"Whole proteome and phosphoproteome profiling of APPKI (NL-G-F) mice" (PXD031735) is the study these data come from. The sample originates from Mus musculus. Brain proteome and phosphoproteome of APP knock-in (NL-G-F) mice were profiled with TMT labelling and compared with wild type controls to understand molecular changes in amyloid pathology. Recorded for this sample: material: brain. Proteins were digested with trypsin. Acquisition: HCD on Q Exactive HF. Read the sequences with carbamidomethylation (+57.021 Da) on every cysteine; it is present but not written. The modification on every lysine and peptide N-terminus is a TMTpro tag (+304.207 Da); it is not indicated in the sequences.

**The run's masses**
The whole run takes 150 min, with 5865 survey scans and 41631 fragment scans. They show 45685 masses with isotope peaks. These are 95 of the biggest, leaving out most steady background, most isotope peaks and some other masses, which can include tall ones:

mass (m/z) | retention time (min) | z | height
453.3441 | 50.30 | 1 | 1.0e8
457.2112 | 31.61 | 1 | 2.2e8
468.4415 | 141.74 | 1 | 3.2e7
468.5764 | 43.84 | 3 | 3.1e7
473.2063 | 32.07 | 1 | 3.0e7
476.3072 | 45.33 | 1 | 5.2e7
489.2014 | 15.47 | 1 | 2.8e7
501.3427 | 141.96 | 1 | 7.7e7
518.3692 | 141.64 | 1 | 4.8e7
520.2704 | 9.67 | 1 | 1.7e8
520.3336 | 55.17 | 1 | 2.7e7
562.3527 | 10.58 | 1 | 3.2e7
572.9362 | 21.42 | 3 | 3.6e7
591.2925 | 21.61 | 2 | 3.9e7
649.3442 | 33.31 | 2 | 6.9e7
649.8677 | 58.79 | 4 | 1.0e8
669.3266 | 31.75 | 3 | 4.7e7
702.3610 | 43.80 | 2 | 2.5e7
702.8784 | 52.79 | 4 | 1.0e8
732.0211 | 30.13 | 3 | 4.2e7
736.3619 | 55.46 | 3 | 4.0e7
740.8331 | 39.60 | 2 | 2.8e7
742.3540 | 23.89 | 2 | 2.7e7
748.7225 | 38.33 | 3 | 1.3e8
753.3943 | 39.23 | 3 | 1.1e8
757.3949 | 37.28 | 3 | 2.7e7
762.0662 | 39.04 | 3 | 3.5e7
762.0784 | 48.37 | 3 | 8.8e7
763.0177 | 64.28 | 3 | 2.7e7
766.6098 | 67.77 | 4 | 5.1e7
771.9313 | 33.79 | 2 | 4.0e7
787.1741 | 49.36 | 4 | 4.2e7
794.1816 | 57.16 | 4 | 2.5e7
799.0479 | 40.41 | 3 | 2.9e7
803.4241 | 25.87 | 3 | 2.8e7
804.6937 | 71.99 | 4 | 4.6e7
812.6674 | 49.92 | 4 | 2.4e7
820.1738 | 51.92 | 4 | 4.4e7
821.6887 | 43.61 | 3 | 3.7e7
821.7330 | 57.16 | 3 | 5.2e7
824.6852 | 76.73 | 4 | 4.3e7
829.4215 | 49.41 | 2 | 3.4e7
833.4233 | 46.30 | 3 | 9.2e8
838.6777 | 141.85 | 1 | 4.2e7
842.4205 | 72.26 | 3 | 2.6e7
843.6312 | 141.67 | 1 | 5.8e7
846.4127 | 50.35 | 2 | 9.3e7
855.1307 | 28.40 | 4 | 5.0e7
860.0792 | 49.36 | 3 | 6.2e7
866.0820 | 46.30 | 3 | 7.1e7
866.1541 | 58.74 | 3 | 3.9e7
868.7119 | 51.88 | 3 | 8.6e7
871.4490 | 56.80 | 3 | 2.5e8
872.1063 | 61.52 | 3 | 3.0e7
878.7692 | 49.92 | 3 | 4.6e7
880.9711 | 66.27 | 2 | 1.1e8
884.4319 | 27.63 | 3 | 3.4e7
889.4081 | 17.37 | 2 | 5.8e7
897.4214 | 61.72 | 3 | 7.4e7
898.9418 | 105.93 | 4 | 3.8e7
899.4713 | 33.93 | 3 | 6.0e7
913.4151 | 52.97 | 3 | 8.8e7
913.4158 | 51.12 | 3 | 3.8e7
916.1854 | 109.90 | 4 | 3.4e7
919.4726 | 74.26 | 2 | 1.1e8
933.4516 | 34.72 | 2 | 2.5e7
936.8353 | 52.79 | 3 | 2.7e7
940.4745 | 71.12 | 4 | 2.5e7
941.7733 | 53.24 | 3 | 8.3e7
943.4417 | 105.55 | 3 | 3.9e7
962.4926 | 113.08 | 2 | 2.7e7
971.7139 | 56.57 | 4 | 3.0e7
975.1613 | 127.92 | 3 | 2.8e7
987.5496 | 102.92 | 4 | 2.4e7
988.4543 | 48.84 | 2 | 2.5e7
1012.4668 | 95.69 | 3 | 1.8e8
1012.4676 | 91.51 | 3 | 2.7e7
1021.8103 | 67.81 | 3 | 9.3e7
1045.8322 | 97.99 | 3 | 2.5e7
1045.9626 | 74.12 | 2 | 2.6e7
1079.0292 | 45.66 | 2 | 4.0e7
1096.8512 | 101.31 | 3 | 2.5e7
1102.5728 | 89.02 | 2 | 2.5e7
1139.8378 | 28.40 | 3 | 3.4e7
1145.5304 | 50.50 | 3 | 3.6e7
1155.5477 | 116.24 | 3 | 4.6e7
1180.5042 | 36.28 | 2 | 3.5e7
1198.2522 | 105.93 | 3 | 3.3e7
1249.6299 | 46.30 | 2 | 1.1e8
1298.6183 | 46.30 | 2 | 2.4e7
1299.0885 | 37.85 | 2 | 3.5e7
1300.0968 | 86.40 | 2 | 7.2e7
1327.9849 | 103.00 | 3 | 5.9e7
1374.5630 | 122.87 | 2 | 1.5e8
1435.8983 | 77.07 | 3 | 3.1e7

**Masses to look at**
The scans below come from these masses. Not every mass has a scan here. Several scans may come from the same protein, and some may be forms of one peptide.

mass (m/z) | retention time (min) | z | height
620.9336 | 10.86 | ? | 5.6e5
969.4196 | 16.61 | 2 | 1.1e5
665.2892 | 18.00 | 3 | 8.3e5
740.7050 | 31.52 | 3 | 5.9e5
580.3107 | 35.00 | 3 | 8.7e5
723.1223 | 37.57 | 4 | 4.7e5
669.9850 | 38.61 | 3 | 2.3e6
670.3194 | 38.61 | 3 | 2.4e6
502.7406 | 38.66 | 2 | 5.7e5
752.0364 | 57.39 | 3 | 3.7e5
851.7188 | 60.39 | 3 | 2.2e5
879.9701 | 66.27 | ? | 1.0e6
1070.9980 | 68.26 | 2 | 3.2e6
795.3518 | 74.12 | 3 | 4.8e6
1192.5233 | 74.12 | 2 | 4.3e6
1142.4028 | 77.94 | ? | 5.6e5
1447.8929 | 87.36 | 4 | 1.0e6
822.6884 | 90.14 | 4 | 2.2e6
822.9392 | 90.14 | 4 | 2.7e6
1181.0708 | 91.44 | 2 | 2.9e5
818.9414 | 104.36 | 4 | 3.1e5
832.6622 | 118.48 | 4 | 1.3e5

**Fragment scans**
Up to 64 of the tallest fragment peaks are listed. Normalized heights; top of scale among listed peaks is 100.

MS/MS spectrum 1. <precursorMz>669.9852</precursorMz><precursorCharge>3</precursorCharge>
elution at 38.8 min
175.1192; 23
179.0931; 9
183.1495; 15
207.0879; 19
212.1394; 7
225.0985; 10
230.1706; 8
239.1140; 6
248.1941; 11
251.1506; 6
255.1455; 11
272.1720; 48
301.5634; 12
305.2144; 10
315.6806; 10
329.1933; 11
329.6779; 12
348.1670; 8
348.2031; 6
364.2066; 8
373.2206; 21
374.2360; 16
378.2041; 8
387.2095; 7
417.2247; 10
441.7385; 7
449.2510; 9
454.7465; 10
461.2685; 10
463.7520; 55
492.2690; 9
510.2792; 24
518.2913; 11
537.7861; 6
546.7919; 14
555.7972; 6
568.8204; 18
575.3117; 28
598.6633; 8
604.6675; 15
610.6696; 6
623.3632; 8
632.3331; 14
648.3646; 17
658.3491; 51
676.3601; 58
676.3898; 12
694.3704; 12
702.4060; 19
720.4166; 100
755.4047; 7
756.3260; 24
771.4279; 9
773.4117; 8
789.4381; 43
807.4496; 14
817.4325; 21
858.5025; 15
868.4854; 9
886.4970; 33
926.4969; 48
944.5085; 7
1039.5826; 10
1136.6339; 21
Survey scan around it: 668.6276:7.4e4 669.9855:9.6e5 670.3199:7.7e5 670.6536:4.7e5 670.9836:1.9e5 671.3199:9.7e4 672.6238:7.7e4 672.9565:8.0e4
Shortlist:
1. S(ph)SGGTPLHS(ph)PLHTPR [highly likely]
2. SS(ph)GGTPLHS(ph)PLHTPR [less likely]
Protein: Serine/threonine-protein kinase BRSK1 (Brsk1, Q5RJI5)
Explained peaks for the leading candidate:
  720.42 y6+
  676.36 b5-H3PO4+
  463.75 y8-H3PO4++
  272.17 y2+
  926.50 y8-H3PO4+
  789.44 y7-H3PO4+
  886.50 b7-H3PO4+
  575.31 b4-H3PO4+
  510.28 y4+
  756.33 b5-H2O+
  175.12 y1+
  1136.63 y10-H3PO4+
  373.22 y3+
  702.41 y6-H2O+
  568.82 y10-H3PO4++
  255.15 y2-NH3+
  518.29 b3-H3PO4+
  1039.58 y9-H3PO4+
  305.21 tag ion
  461.27 b2-H3PO4+
  449.25 internal TPLH
  492.27 y4-H2O+
  773.41 b6-H3PO4+
  623.36 y5+
  251.15 internal LH
  239.11 internal HT
  348.20 internal PLH

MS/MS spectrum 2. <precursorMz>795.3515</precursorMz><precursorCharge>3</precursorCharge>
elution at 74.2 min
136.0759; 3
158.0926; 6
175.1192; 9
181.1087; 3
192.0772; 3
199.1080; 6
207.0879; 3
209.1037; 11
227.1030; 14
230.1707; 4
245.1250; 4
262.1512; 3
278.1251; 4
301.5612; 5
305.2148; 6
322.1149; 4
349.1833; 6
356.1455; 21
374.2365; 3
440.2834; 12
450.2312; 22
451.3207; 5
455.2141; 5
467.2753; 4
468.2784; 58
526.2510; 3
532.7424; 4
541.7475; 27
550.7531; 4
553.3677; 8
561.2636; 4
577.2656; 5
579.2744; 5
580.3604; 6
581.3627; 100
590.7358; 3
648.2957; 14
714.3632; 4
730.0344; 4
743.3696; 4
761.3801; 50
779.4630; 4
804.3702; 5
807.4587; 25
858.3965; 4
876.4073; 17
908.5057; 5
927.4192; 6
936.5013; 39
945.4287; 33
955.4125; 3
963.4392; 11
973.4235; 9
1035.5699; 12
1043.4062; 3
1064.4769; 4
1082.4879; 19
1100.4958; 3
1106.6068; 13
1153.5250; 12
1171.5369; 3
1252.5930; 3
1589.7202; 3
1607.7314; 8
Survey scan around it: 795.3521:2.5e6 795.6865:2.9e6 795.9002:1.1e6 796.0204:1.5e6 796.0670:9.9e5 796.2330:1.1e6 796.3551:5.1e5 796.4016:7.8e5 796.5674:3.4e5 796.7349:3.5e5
Shortlist:
1. YLPEEVAHS(ph)DIS(ph)ETSSR [almost certain]
Protein: Glutamate receptor ionotropic, NMDA 2A (Grin2a, P35436)
Explained peaks:
  581.36 b2+
  468.28 b1+
  761.38 y7-H3PO4+
  936.50 b5+
  807.46 b4+
  450.23 y4+
  356.15 internal PEE
  876.41 y8-H3PO4+
  227.10 internal PE
  648.30 y6-H3PO4+
  1106.61 b7+
  1035.57 b6+
  440.28 a1+
  209.10 internal AH
  175.12 y1+
  553.37 a2+
  305.21 tag ion
  349.18 y3+
  199.11 internal PE-CO
  158.09 y1-NH3+
  579.27 y5+
  908.51 a5+
  455.21 internal PEEV
  714.36 b10-H3PO4++
  561.26 y5-H2O+
  779.46 a4+
  245.13 y2-NH3+
  262.15 y2+
  1043.41 y9-H3PO4+
  181.11 internal AH-CO
  136.08 immonium Y
  590.74 y10-H3PO4++
  526.25 internal PEEVA

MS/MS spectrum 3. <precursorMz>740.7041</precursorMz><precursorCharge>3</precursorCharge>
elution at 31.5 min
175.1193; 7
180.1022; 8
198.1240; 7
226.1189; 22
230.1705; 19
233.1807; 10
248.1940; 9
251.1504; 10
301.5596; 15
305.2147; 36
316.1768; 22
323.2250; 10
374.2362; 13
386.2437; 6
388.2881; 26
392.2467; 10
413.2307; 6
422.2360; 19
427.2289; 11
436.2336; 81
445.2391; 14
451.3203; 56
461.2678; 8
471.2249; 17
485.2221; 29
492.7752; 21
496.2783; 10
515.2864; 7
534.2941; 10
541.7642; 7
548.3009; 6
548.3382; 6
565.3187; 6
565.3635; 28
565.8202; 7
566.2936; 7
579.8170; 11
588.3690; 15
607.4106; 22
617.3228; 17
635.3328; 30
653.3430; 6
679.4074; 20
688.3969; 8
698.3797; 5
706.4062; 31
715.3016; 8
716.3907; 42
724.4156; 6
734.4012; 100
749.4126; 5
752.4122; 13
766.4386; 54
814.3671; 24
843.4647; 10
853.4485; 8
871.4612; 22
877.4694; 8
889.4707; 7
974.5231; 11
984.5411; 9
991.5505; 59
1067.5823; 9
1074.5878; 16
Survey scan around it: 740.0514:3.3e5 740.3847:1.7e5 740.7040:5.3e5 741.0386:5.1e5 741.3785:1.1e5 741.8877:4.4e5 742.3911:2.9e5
Shortlist:
1. SS(ph)SSVHLM(ox)PQSNNK [about even]
2. S(ph)SSSVHLM(ox)PQSNNK [less likely]
3. SSS(ph)SVHLM(ox)PQSNNK [less likely]
Protein: Calcium/calmodulin-dependent protein kinase type II subunit gamma (Camk2g, Q923T9)
Explained peaks for the leading candidate:
  734.40 b5-H3PO4+
  436.23 b6-H3PO4++
  991.55 y6+
  451.32 y1+
  766.44 y4+
  305.21 tag ion
  635.33 b4-H3PO4+
  485.22 b6++
  565.36 y2+
  814.37 b5-H2O+
  226.12 internal PQ
  871.46 b6-H3PO4+
  492.78 b7-H3PO4++
  679.41 y3+
  1074.59 y7-CH4SO+
  974.52 y6-NH3+
  392.25 b1+
  496.28 y6++
  251.15 internal HL
  984.54 b7-H3PO4+
  715.30 b4-H2O+
  461.27 b2-H3PO4+
  877.47 y5-NH3+
  541.76 b7++
  566.29 b8-H3PO4++
  198.12 internal PQ-CO
  548.34 y2-NH3+
  548.30 b3-H3PO4+
  749.41 y4-NH3+

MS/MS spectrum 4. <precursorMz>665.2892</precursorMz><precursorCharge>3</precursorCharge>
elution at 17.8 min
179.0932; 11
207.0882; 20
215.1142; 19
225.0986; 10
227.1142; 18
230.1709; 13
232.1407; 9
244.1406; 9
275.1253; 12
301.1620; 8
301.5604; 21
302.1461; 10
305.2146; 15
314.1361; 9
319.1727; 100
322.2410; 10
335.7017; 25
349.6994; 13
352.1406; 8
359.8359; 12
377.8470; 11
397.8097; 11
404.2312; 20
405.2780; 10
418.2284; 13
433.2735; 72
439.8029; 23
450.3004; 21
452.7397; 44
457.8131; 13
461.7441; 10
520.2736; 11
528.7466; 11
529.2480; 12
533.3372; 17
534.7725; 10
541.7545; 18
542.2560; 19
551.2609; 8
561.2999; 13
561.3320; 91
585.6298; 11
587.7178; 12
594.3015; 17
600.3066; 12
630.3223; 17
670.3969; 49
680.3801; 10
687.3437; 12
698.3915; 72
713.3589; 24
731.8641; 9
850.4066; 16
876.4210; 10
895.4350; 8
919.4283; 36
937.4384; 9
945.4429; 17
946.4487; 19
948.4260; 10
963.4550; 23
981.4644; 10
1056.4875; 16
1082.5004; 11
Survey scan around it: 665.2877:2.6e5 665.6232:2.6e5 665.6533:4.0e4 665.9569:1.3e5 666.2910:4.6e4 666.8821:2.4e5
Shortlist:
1. QQHHSY(ph)TS(ph)LESRG [less likely]
2. QQHHS(ph)YTS(ph)LESRG [less likely]
3. QQHHSYT(ph)S(ph)LESRG [less likely]
Protein: Protein lin-7 homolog B (Lin7b, O88951)
Explained peaks for the leading candidate:
  319.17 y3+
  561.33 b2+
  698.39 b3+
  433.27 b1+
  670.40 a3+
  452.74 b5-H2O++
  207.09 internal HS-H2O
  215.11 y2-NH3+
  630.32 y6-H3PO4+
  533.34 a2+
  305.21 tag ion
  418.23 b4++
  561.30 y5+
  349.70 b3++
  275.13 internal HH
  405.28 a1+
  461.74 b5++
  680.38 b3-H2O+
  302.15 y3-NH3+
  225.10 internal HS
  244.14 internal SR
  232.14 y2+
  301.16 y3-H2O+

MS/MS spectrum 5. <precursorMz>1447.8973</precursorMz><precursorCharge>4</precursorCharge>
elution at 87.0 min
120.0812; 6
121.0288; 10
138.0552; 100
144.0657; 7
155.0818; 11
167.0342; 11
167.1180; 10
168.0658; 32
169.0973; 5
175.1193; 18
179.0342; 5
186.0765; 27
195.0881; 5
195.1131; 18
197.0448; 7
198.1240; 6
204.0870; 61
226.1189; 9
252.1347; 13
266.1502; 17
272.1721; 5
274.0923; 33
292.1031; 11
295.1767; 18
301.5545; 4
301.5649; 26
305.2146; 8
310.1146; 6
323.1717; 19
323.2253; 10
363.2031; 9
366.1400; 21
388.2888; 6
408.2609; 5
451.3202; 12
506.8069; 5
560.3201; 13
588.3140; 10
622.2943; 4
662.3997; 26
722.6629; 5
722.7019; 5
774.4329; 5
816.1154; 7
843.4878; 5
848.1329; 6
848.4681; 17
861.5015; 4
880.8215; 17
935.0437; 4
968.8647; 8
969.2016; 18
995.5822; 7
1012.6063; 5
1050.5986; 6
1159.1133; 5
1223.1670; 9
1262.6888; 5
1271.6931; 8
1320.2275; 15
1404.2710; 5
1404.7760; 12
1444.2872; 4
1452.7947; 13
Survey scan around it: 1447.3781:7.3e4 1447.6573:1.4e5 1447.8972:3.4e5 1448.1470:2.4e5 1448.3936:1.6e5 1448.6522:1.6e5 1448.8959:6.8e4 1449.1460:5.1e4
Shortlist: no reliable match

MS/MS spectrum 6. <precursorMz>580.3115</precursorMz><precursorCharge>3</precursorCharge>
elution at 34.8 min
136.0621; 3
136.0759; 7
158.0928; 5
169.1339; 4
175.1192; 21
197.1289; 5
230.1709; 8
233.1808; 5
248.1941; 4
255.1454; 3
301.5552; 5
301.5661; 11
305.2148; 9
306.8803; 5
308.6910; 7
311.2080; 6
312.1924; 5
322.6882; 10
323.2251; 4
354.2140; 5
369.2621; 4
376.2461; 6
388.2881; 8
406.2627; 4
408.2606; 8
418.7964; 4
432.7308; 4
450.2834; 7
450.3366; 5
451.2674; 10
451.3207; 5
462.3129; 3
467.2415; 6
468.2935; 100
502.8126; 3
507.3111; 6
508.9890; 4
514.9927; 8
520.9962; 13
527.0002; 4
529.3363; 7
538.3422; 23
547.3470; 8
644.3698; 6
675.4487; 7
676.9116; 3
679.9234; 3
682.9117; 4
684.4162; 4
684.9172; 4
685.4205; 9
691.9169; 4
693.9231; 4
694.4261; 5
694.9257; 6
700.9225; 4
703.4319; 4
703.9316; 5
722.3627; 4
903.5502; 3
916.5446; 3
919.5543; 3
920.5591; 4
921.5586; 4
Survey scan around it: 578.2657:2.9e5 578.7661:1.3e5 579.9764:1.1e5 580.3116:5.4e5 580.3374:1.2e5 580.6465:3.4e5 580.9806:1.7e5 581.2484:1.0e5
Shortlist:
1. KVSS(ph)T(ph)PPVR [more likely than not]
2. KVS(ph)ST(ph)PPVR [less likely]
Protein: Pecanex-like protein 3 (Pcnx3, Q8VI59)
Explained peaks for the leading candidate:
  468.29 y4+
  175.12 y1+
  451.27 y4-NH3+
  305.21 tag ion
  450.28 y4-H2O+
  354.21 y3-NH3+
  158.09 y1-NH3+
  369.26 b1++
  418.80 b2++
  462.31 b3++

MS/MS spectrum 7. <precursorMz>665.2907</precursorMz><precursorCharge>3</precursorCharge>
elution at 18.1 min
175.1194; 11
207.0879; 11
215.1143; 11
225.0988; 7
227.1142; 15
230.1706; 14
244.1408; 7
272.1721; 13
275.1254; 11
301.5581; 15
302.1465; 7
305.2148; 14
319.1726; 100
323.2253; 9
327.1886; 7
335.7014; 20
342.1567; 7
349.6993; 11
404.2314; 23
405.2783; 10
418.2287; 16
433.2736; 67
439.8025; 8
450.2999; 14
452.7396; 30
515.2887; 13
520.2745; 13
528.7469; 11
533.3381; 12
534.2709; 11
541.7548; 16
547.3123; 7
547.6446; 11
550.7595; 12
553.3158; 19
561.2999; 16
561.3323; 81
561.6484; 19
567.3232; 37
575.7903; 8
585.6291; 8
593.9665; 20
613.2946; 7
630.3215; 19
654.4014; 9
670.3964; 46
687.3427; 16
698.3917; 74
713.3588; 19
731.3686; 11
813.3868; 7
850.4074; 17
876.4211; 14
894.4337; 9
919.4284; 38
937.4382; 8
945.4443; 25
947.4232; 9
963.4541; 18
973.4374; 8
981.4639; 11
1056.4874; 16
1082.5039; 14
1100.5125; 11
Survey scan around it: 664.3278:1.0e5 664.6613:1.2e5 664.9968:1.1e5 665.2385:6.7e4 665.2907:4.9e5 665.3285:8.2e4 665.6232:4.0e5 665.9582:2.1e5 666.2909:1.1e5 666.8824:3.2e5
Shortlist:
1. QQHHS(ph)YTS(ph)LESRG [highly likely]
Protein: Protein lin-7 homolog B (Lin7b, O88951)
Explained peaks:
  319.17 y3+
  561.33 b2+
  698.39 b3+
  433.27 b1+
  670.40 a3+
  452.74 b5-H3PO4++
  630.32 y6-H3PO4+
  561.30 y5+
  418.23 b4++
  305.21 tag ion
  533.34 a2+
  349.70 b3++
  731.37 y7-H3PO4+
  215.11 y2-NH3+
  534.27 b6-H3PO4++
  275.13 internal HH
  405.28 a1+
  894.43 y8-H3PO4+
  302.15 y3-NH3+
  244.14 internal SR

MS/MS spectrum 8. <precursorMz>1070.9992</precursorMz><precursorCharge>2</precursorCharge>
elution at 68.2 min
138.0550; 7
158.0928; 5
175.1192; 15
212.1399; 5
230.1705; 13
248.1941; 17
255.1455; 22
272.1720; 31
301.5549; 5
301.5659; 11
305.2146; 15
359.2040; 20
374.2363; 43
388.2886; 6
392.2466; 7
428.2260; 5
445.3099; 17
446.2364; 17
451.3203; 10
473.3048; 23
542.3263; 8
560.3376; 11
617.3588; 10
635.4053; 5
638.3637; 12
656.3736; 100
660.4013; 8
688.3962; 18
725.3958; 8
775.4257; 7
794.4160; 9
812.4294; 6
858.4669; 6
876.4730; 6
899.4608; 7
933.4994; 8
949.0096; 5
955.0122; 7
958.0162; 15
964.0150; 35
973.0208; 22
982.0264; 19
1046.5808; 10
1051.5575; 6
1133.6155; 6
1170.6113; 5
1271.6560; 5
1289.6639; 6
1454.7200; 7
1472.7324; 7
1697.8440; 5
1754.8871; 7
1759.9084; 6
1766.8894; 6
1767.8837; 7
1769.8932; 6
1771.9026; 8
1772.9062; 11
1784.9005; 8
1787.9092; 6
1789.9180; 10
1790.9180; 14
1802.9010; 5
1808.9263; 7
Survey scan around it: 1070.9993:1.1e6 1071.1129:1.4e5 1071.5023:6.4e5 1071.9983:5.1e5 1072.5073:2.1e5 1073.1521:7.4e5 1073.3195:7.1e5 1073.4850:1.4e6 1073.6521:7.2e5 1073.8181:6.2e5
Shortlist:
1. S(ph)VSGASTGLSSS(ph)PLSSPR [highly likely]
2. SVS(ph)GASTGLSSS(ph)PLSSPR [less likely]
Protein: Serine/threonine-protein kinase BRSK1 (Brsk1, Q5RJI5)
Explained peaks for the leading candidate:
  656.37 y6+
  272.17 y2+
  473.30 b2-H3PO4+
  255.15 y2-NH3+
  359.20 y3+
  688.40 b5-H3PO4+
  446.24 y4+
  175.12 y1+
  305.21 tag ion
  638.36 y6-H2O+
  560.34 b3-H3PO4+
  1046.58 b9-H3PO4+
  617.36 b4-H3PO4+
  933.50 b8-H3PO4+
  725.40 y7-H3PO4+
  775.43 b6-H3PO4+
  1472.73 y16-H3PO4+
  899.46 y9-H3PO4+
  1133.62 b10-H3PO4+
  812.43 y8-H3PO4+
  876.47 b7-H3PO4+
  428.23 y4-H2O+
  158.09 y1-NH3+
  1170.61 y12-H3PO4+

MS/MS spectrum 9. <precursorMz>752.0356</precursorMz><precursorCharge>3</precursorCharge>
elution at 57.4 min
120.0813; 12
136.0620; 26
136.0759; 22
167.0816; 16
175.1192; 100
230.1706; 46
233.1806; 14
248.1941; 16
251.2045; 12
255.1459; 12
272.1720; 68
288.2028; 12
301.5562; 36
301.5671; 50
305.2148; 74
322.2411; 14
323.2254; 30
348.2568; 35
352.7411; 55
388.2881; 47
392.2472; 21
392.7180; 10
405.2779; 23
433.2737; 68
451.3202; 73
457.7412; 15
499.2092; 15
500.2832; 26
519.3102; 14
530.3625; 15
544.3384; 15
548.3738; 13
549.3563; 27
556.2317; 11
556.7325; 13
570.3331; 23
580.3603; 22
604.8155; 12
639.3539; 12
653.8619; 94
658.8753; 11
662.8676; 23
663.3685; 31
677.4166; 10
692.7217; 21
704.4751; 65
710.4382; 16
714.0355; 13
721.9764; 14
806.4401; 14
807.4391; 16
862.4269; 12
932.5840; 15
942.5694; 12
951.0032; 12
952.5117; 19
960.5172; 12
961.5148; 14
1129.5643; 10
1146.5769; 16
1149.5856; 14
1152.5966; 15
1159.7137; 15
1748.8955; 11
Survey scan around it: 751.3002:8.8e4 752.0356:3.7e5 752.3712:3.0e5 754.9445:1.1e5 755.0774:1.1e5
Shortlist:
1. QHS(ph)Y(ph)DNILDKPR [almost certain]
Protein: Glutamate receptor ionotropic, NMDA 2A (Grin2a, P35436)
Explained peaks:
  175.12 y1+
  305.21 tag ion
  433.27 b1+
  272.17 y2+
  704.48 y3+
  352.74 y3++
  405.28 a1+
  570.33 b2+
  580.36 y7++
  136.08 immonium Y
  932.58 y5+
  499.21 b5-H3PO4++
  1159.71 y7+
  556.73 b6-H3PO4++ isotope
  639.35 b3-H3PO4+
  255.15 y2-NH3+
  862.43 y11-H3PO4++
  556.23 b6-H3PO4++

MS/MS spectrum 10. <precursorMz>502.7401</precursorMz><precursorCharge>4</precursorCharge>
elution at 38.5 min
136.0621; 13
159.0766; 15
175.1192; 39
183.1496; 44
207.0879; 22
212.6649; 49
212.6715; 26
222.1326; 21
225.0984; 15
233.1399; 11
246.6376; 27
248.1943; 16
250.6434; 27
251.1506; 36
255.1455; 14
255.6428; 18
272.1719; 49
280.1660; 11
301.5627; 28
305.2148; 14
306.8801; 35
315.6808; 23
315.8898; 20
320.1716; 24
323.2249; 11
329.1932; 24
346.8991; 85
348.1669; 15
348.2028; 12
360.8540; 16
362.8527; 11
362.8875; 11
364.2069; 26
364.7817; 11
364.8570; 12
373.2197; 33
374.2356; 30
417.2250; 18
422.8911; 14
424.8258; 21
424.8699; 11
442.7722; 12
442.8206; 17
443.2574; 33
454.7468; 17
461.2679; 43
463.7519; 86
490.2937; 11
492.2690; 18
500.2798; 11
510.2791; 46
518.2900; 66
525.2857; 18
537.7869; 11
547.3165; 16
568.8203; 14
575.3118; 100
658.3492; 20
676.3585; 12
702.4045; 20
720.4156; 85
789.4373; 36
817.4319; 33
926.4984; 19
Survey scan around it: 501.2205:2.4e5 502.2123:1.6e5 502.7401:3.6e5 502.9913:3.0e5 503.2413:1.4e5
The same neutral mass as scan 1, in a different charge state and at about the same time. The peaks in common include that scan's y1+, y2+, y3+, y4+ and y6+.
Shortlist:
1. S(ph)SGGTPLHS(ph)PLHTPR [more likely than not]
2. SS(ph)GGTPLHS(ph)PLHTPR [less likely]
Protein: Serine/threonine-protein kinase BRSK1 (Brsk1, Q5RJI5)
Explained peaks for the leading candidate:
  575.31 b4-H3PO4+
  463.75 y8-H3PO4++
  720.42 y6+
  518.29 b3-H3PO4+
  272.17 y2+
  510.28 y4+
  461.27 b2-H3PO4+
  175.12 y1+
  789.44 y7-H3PO4+
  251.15 internal LH
  373.22 y3+
  246.64 y4-H2O++
  702.40 y6-H2O+
  926.50 y8-H3PO4+
  492.27 y4-H2O+
  255.64 y4++
  159.08 internal GT
  255.15 y2-NH3+
  568.82 y10-H3PO4++
  305.21 tag ion
  348.20 internal PLH
  676.36 b5-H3PO4+

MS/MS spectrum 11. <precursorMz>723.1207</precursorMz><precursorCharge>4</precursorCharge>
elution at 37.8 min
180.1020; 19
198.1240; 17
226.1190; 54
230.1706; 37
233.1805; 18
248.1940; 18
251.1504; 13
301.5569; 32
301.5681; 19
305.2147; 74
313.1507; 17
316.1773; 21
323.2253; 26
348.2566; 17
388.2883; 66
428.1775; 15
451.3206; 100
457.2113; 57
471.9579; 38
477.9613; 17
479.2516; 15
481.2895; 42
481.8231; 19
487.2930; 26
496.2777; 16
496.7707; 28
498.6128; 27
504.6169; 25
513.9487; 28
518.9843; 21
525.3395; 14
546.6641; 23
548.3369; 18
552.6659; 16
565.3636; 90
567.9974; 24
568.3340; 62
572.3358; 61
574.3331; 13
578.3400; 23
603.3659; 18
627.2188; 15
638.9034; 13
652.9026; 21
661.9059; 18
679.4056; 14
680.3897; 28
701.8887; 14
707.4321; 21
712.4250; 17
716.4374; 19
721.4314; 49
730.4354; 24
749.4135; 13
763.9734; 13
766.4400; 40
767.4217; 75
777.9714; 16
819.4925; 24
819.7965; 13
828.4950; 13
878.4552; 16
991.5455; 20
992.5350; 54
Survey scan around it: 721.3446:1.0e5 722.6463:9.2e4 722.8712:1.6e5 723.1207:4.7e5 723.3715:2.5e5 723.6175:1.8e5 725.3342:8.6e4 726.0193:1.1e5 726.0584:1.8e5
Shortlist:
1. RKS(ph)SS(ph)SVHLM(ox)PQSN(deam)NK [more likely than not]
Protein: Calcium/calmodulin-dependent protein kinase type II subunit gamma (Camk2g, Q923T9), if the peptide is right
Explained peaks:
  451.32 y1+
  565.36 y2+
  767.42 y4+
  305.21 tag ion
  992.54 y6+
  680.39 y3+
  496.77 y6++
  481.82 b3-H3PO4++
  548.34 y2-NH3+
  313.15 internal PQS
  878.46 y5-NH3+
  428.18 internal PQSN(deam)
  701.89 b7-H3PO4++
  525.34 b4-H3PO4++
  749.41 y4-H2O+
  574.33 b4++

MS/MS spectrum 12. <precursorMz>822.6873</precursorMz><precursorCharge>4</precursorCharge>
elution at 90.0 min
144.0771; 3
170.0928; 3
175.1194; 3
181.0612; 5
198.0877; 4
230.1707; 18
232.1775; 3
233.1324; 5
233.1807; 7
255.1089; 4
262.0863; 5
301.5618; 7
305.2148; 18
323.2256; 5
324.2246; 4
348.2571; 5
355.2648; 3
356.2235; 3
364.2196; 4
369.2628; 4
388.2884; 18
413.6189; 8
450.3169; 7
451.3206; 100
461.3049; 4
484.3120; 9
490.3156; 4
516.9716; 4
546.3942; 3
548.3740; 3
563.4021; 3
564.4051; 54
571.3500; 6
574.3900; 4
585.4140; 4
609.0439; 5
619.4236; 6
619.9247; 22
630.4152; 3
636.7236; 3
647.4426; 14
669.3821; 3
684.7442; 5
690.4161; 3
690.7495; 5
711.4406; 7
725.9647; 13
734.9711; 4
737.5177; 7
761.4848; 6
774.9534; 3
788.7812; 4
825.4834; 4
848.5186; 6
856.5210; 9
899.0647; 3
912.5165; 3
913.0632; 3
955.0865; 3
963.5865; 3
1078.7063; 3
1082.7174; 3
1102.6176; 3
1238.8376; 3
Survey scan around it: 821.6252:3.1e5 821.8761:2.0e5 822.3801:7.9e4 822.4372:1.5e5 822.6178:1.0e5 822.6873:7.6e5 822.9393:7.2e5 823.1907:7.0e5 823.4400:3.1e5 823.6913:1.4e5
Shortlist:
1. KKS(ph)PDFNLTGS(ph)QSNM(ox)LK [more likely than not]
2. KKS(ph)PDFNLT(ph)GSQSNM(ox)LK [less likely]
3. KKS(ph)PDFNLTGSQS(ph)NM(ox)LK [less likely]
Protein: Glutamate receptor ionotropic, NMDA 2A (Grin2a, P35436)
Explained peaks for the leading candidate:
  451.32 y1+
  564.41 y2+
  619.92 b3-H3PO4++
  305.21 tag ion
  647.44 y3-CH4SO+
  725.96 b5-H3PO4++
  856.52 b7-H3PO4++
  711.44 y3+
  737.52 b1+
  761.48 y4-CH4SO+
  848.52 y5-CH4SO+
  262.09 internal NM(ox)
  585.41 b2++
  369.26 b1++
  516.97 b5+++
  324.22 y3-CH4SO++
  825.48 y4+
  963.59 b9-H3PO4++
  913.06 b8-H3PO4++
  356.22 y3++
  774.95 b5++
  912.52 y5+
  546.39 y2-H2O+
  1238.84 b3-H3PO4+

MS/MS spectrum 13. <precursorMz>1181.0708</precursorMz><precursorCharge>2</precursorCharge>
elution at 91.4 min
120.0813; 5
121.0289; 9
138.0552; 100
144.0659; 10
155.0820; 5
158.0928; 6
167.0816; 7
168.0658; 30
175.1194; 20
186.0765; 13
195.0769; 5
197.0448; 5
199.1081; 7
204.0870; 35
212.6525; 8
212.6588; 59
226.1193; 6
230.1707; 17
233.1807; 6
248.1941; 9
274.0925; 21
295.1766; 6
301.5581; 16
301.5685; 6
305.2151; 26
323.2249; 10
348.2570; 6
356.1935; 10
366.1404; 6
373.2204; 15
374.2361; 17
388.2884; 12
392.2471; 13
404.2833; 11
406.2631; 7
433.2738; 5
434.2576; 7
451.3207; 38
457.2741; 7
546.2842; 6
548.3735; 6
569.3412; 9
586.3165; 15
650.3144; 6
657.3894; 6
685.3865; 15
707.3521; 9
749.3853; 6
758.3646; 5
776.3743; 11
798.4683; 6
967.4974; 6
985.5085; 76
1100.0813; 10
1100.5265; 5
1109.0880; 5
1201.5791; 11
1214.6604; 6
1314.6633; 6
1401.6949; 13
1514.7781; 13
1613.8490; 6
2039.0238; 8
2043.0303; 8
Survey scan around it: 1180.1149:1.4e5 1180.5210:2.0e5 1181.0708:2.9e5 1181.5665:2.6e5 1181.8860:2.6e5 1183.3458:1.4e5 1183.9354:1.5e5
Shortlist:
1. S(ph)M(ox)EVLSITDAGSGGSPVPTR [almost certain]
Protein: Serine/threonine-protein kinase BRSK1 (Brsk1, Q5RJI5)
Explained peaks:
  985.51 y11+
  305.22 tag ion
  175.12 y1+
  373.22 y3+
  1514.78 y16+
  1401.69 y15+
  1201.58 y13+
  356.19 y3-NH3+
  569.34 y5+
  158.09 y1-NH3+
  1613.85 y17+
  650.31 b3-H3PO4+
  967.50 y11-H2O+
  1314.66 y14+
  749.39 b4-H3PO4+
  1100.53 y12+

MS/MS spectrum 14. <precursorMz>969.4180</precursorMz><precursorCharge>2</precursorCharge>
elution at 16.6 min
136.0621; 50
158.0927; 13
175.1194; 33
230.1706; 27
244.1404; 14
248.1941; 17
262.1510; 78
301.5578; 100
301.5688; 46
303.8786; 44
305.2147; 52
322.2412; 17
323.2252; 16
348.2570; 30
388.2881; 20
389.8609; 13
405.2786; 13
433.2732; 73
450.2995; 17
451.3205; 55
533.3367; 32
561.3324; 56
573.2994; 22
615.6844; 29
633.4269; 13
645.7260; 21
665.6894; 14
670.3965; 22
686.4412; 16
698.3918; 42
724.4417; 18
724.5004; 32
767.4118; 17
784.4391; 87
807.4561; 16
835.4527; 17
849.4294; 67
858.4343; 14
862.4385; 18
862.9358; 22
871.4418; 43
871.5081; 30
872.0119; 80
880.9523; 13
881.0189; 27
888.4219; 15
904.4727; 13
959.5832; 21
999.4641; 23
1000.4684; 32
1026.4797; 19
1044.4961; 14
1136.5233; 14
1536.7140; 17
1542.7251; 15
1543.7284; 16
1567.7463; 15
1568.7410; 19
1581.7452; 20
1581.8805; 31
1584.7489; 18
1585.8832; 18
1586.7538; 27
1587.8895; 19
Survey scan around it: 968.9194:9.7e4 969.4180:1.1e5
Shortlist:
1. QQHHS(ph)YTS(ph)LESR with an M+1 precursor [less likely]
2. QQHHS(ph)YTSLES(ph)R with an M+1 precursor [less likely]
3. QQHHS(ph)Y(ph)TSLESR with an M+1 precursor [less likely]
4. QQHHSYT(ph)S(ph)LESR with an M+1 precursor [less likely]
Protein: Protein lin-7 homolog B (Lin7b, O88951), if the peptide is right
Explained peaks for the leading candidate:
  262.15 y2+
  433.27 b1+
  561.33 b2+
  305.21 tag ion
  698.39 b3+
  175.12 y1+
  533.34 a2+
  573.30 y5-H3PO4+
  670.40 a3+
  835.45 b4+
  807.46 a4+
  244.14 y2-H2O+
  904.47 b5-H3PO4+
  405.28 a1+
  158.09 y1-NH3+

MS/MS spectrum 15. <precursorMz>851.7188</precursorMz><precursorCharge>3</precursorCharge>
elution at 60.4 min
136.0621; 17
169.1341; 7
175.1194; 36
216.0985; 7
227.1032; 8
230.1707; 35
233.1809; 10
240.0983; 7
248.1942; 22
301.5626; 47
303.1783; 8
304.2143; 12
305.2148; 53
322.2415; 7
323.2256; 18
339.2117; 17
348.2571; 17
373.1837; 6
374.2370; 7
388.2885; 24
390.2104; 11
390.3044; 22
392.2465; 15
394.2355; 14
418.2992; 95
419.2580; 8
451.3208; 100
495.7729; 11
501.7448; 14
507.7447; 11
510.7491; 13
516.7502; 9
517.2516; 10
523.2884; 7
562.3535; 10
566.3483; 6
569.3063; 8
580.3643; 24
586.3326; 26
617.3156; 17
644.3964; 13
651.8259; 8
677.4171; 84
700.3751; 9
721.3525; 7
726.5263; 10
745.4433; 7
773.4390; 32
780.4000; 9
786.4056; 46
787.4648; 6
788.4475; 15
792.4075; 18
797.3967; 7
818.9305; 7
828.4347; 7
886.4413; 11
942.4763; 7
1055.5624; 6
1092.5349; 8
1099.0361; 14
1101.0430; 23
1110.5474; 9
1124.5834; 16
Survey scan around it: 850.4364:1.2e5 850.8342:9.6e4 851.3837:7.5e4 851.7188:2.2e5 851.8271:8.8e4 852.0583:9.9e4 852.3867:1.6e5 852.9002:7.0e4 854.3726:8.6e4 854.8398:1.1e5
Shortlist:
1. SMES(ph)LRQDS(ph)LNQNPVSQR [almost certain]
Protein: Glutamate receptor ionotropic, NMDA 2A (Grin2a, P35436)
Explained peaks:
  305.21 tag ion
  175.12 y1+
  586.33 y5+
  617.32 b8-H3PO4++
  1124.58 y10-H3PO4+
  392.25 b1+
  495.77 b6-H3PO4++
  390.21 y3+
  700.38 y6+
  303.18 y2+
  569.31 y5-NH3+
  942.48 y8+
  721.35 b4-H3PO4+
  818.93 y14-H3PO4++
  828.43 y7+
  523.29 b2+
  373.18 y3-NH3+
  1055.56 y9+

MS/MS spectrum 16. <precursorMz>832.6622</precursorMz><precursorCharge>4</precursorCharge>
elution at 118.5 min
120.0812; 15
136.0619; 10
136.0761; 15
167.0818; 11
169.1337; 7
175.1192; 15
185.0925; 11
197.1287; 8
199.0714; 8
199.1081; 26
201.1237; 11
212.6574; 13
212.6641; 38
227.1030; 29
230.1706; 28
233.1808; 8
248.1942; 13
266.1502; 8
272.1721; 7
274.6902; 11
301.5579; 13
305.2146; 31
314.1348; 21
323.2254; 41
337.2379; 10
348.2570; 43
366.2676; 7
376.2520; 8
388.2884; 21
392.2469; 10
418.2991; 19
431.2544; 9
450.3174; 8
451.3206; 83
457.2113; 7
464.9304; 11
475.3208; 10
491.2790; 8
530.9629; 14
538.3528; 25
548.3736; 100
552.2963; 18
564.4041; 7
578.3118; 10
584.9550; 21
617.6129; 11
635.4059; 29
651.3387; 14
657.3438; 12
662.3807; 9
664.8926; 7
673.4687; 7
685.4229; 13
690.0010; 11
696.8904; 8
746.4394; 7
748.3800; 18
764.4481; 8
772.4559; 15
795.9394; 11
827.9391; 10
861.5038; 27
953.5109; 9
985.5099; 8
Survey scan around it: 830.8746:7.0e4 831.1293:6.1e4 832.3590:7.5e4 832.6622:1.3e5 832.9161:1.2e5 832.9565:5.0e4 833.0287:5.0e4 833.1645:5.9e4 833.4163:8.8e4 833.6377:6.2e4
Shortlist:
1. LVRPLSM(ox)S(ph)HS(ph)FDLSDVTTPESPK [less likely]
2. LVRPLS(ph)M(ox)SHS(ph)FDLSDVTTPESPK [less likely]
3. LVRPLSM(ox)S(ph)HSFDLS(ph)DVTTPESPK [less likely]
4. LVRPLS(ph)M(ox)SHSFDLS(ph)DVTTPESPK [less likely]
Protein: Protein spire homolog 1 (Spire1, Q52KF3), if the peptide is right
Explained peaks for the leading candidate:
  548.37 y2+
  451.32 y1+
  305.21 tag ion
  635.41 y3+
  861.50 y5+
  314.13 internal PES
  418.30 b1+
  120.08 immonium F
  274.69 y2++
  617.61 b12+++
  337.24 b3++
  662.38 b9-H3PO4++
  431.25 y5++
  764.45 y4+
  673.47 b3+
  746.44 y4-H2O+

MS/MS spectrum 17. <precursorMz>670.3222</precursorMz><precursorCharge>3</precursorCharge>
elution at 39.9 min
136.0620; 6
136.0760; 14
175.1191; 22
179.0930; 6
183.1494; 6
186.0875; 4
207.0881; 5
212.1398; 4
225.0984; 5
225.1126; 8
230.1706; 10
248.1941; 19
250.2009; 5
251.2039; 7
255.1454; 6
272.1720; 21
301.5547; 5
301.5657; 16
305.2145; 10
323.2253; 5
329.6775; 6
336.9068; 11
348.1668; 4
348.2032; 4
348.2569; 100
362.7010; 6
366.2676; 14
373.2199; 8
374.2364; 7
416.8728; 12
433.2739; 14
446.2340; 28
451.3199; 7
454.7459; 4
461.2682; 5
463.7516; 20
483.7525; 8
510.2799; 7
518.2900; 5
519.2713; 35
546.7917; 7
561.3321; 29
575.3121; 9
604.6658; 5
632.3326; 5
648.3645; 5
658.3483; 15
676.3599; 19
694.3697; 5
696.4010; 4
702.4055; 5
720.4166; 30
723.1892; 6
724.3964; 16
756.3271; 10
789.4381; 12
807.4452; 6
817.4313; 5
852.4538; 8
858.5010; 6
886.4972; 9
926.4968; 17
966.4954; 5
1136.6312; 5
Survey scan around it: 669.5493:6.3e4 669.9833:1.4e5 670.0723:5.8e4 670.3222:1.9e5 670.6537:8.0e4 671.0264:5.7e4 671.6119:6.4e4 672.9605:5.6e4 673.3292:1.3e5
Shortlist:
1. S(ph)SGGTPLHS(ph)PLHTPR with an M+1 precursor [more likely than not]
2. SS(ph)GGTPLHS(ph)PLHTPR with an M+1 precursor [less likely]
Protein: Serine/threonine-protein kinase BRSK1 (Brsk1, Q5RJI5)
Explained peaks for the leading candidate:
  720.42 y6+
  175.12 y1+
  272.17 y2+
  463.75 y8-H3PO4++
  676.36 b5-H3PO4+
  926.50 y8-H3PO4+
  789.44 y7-H3PO4+
  756.33 b5-H2O+
  305.21 tag ion
  886.50 b7-H3PO4+
  575.31 b4-H3PO4+
  373.22 y3+
  510.28 y4+
  255.15 y2-NH3+
  702.41 y6-H2O+
  1136.63 y10-H3PO4+
  461.27 b2-H3PO4+
  518.29 b3-H3PO4+
  348.20 internal PLH

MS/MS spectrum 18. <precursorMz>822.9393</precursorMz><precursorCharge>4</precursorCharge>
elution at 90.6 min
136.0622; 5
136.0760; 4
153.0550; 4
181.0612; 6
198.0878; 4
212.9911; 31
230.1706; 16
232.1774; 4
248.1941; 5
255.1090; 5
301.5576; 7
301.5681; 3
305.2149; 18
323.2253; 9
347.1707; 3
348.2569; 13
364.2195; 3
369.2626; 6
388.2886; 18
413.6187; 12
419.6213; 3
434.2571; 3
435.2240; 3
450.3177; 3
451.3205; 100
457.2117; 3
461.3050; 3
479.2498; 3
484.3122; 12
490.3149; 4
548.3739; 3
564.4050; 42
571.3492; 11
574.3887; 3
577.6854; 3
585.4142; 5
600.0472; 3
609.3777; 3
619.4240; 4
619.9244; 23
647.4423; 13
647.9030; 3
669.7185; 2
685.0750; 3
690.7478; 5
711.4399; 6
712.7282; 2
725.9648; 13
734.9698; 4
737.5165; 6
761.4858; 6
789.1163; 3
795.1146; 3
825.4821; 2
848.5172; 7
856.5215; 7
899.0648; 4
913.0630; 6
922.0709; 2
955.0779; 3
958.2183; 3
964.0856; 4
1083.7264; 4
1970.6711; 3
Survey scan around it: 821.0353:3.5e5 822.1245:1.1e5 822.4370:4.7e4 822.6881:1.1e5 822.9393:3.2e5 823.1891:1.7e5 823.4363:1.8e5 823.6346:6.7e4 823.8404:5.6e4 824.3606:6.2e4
Shortlist:
1. KKS(ph)PDFNLTGSQS(ph)NM(ox)LK with an M+1 precursor [less likely]
2. KKS(ph)PDFNLTGS(ph)QSNM(ox)LK with an M+1 precursor [less likely]
3. KKS(ph)PDFNLT(ph)GSQSNM(ox)LK with an M+1 precursor [less likely]
Protein: Glutamate receptor ionotropic, NMDA 2A (Grin2a, P35436)
Explained peaks for the leading candidate:
  451.32 y1+
  564.41 y2+
  619.92 b3-H3PO4++
  305.21 tag ion
  647.44 y3-CH4SO+
  725.96 b5-H3PO4++
  856.52 b7-H3PO4++
  737.52 b1+
  369.26 b1++
  711.44 y3+
  913.06 b8-H3PO4++
  761.49 y4-CH4SO+
  585.41 b2++
  825.48 y4+

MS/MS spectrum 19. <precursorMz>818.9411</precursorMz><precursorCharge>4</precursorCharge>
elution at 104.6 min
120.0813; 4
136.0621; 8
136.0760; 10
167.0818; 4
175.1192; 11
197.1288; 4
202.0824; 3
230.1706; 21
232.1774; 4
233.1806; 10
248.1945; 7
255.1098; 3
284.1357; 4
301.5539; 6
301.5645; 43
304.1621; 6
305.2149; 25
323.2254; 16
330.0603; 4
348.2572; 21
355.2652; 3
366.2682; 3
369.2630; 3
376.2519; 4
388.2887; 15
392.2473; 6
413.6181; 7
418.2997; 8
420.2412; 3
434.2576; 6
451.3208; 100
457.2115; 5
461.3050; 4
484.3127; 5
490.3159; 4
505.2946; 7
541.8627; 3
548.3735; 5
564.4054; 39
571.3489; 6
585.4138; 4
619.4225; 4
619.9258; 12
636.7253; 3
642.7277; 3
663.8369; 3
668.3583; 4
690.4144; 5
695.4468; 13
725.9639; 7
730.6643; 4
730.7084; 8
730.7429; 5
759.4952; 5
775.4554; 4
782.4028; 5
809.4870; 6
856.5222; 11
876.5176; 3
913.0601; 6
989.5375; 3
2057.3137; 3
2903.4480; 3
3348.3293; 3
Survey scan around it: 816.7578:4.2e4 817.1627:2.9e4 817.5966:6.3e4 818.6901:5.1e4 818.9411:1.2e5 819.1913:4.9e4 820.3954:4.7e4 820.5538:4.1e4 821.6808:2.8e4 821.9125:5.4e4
Shortlist:
1. KKS(ph)PDFNLTGSQS(ph)NMLK with an M+1 precursor [about even]
2. KKS(ph)PDFNLTGS(ph)QSNMLK with an M+1 precursor [less likely]
3. KKS(ph)PDFNLT(ph)GSQSNMLK with an M+1 precursor [less likely]
Protein: Glutamate receptor ionotropic, NMDA 2A (Grin2a, P35436)
Explained peaks for the leading candidate:
  451.32 y1+
  564.41 y2+
  305.21 tag ion
  695.45 y3+
  619.93 b3-H3PO4++
  856.52 b7-H3PO4++
  725.96 b5-H3PO4++
  809.49 y4+
  913.06 b8-H3PO4++
  585.41 b2++
  120.08 immonium F
  369.26 b1++

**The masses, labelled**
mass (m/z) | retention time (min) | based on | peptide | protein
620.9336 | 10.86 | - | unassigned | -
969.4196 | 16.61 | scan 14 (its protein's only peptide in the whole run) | QQHHS(ph)YTS(ph)LESR with an M+1 precursor (only a guess) | Lin7b, if the peptide is right (rests on one peptide)
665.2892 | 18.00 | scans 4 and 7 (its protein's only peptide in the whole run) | QQHHS(ph)YTS(ph)LESRG | Lin7b (rests on one peptide)
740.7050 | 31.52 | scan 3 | SS(ph)SSVHLM(ox)PQSNNK (site uncertain) | Camk2g
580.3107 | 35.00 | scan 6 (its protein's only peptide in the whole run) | KVSS(ph)T(ph)PPVR (site uncertain) | Pcnx3 (rests on one peptide)
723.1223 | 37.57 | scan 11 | RKS(ph)SS(ph)SVHLM(ox)PQSN(deam)NK (uncertain) | Camk2g, if the peptide is right
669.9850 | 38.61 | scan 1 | S(ph)SGGTPLHS(ph)PLHTPR (site uncertain) | Brsk1
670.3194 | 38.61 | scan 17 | S(ph)SGGTPLHS(ph)PLHTPR with an M+1 precursor (site uncertain) | Brsk1
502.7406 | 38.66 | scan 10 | S(ph)SGGTPLHS(ph)PLHTPR (site uncertain) | Brsk1
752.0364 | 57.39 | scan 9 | QHS(ph)Y(ph)DNILDKPR | Grin2a
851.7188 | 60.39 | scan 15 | SMES(ph)LRQDS(ph)LNQNPVSQR | Grin2a
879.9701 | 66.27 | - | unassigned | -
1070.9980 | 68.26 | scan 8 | S(ph)VSGASTGLSSS(ph)PLSSPR (site uncertain) | Brsk1
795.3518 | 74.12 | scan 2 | YLPEEVAHS(ph)DIS(ph)ETSSR | Grin2a
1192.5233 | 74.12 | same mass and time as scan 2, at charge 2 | YLPEEVAHS(ph)DIS(ph)ETSSR | Grin2a
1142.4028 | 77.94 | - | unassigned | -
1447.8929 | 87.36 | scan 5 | unassigned | -
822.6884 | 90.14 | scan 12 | KKS(ph)PDFNLTGS(ph)QSNM(ox)LK (site uncertain) | Grin2a
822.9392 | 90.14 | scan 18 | KKS(ph)PDFNLTGSQS(ph)NM(ox)LK with an M+1 precursor (site uncertain) | Grin2a
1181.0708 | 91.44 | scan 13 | S(ph)M(ox)EVLSITDAGSGGSPVPTR | Brsk1
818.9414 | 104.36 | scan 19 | KKS(ph)PDFNLTGSQS(ph)NMLK with an M+1 precursor (site uncertain) | Grin2a
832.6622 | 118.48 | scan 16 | LVRPLSM(ox)S(ph)HS(ph)FDLSDVTTPESPK (only a guess) | Spire1, if the peptide is right

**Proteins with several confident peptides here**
- Scans 1, 8, 10, 13 and 17: 3 peptides of Serine/threonine-protein kinase BRSK1 (Brsk1, Q5RJI5). These scans cover residues 399-418, 432-449 and 511-525 of its 778 residues.
- Scans 2, 9, 12, 15, 18 and 19: 4 peptides of Glutamate receptor ionotropic, NMDA 2A (Grin2a, P35436). These scans cover residues 880-896, 1017-1034, 1051-1067 and 1289-1300 of its 1464 residues.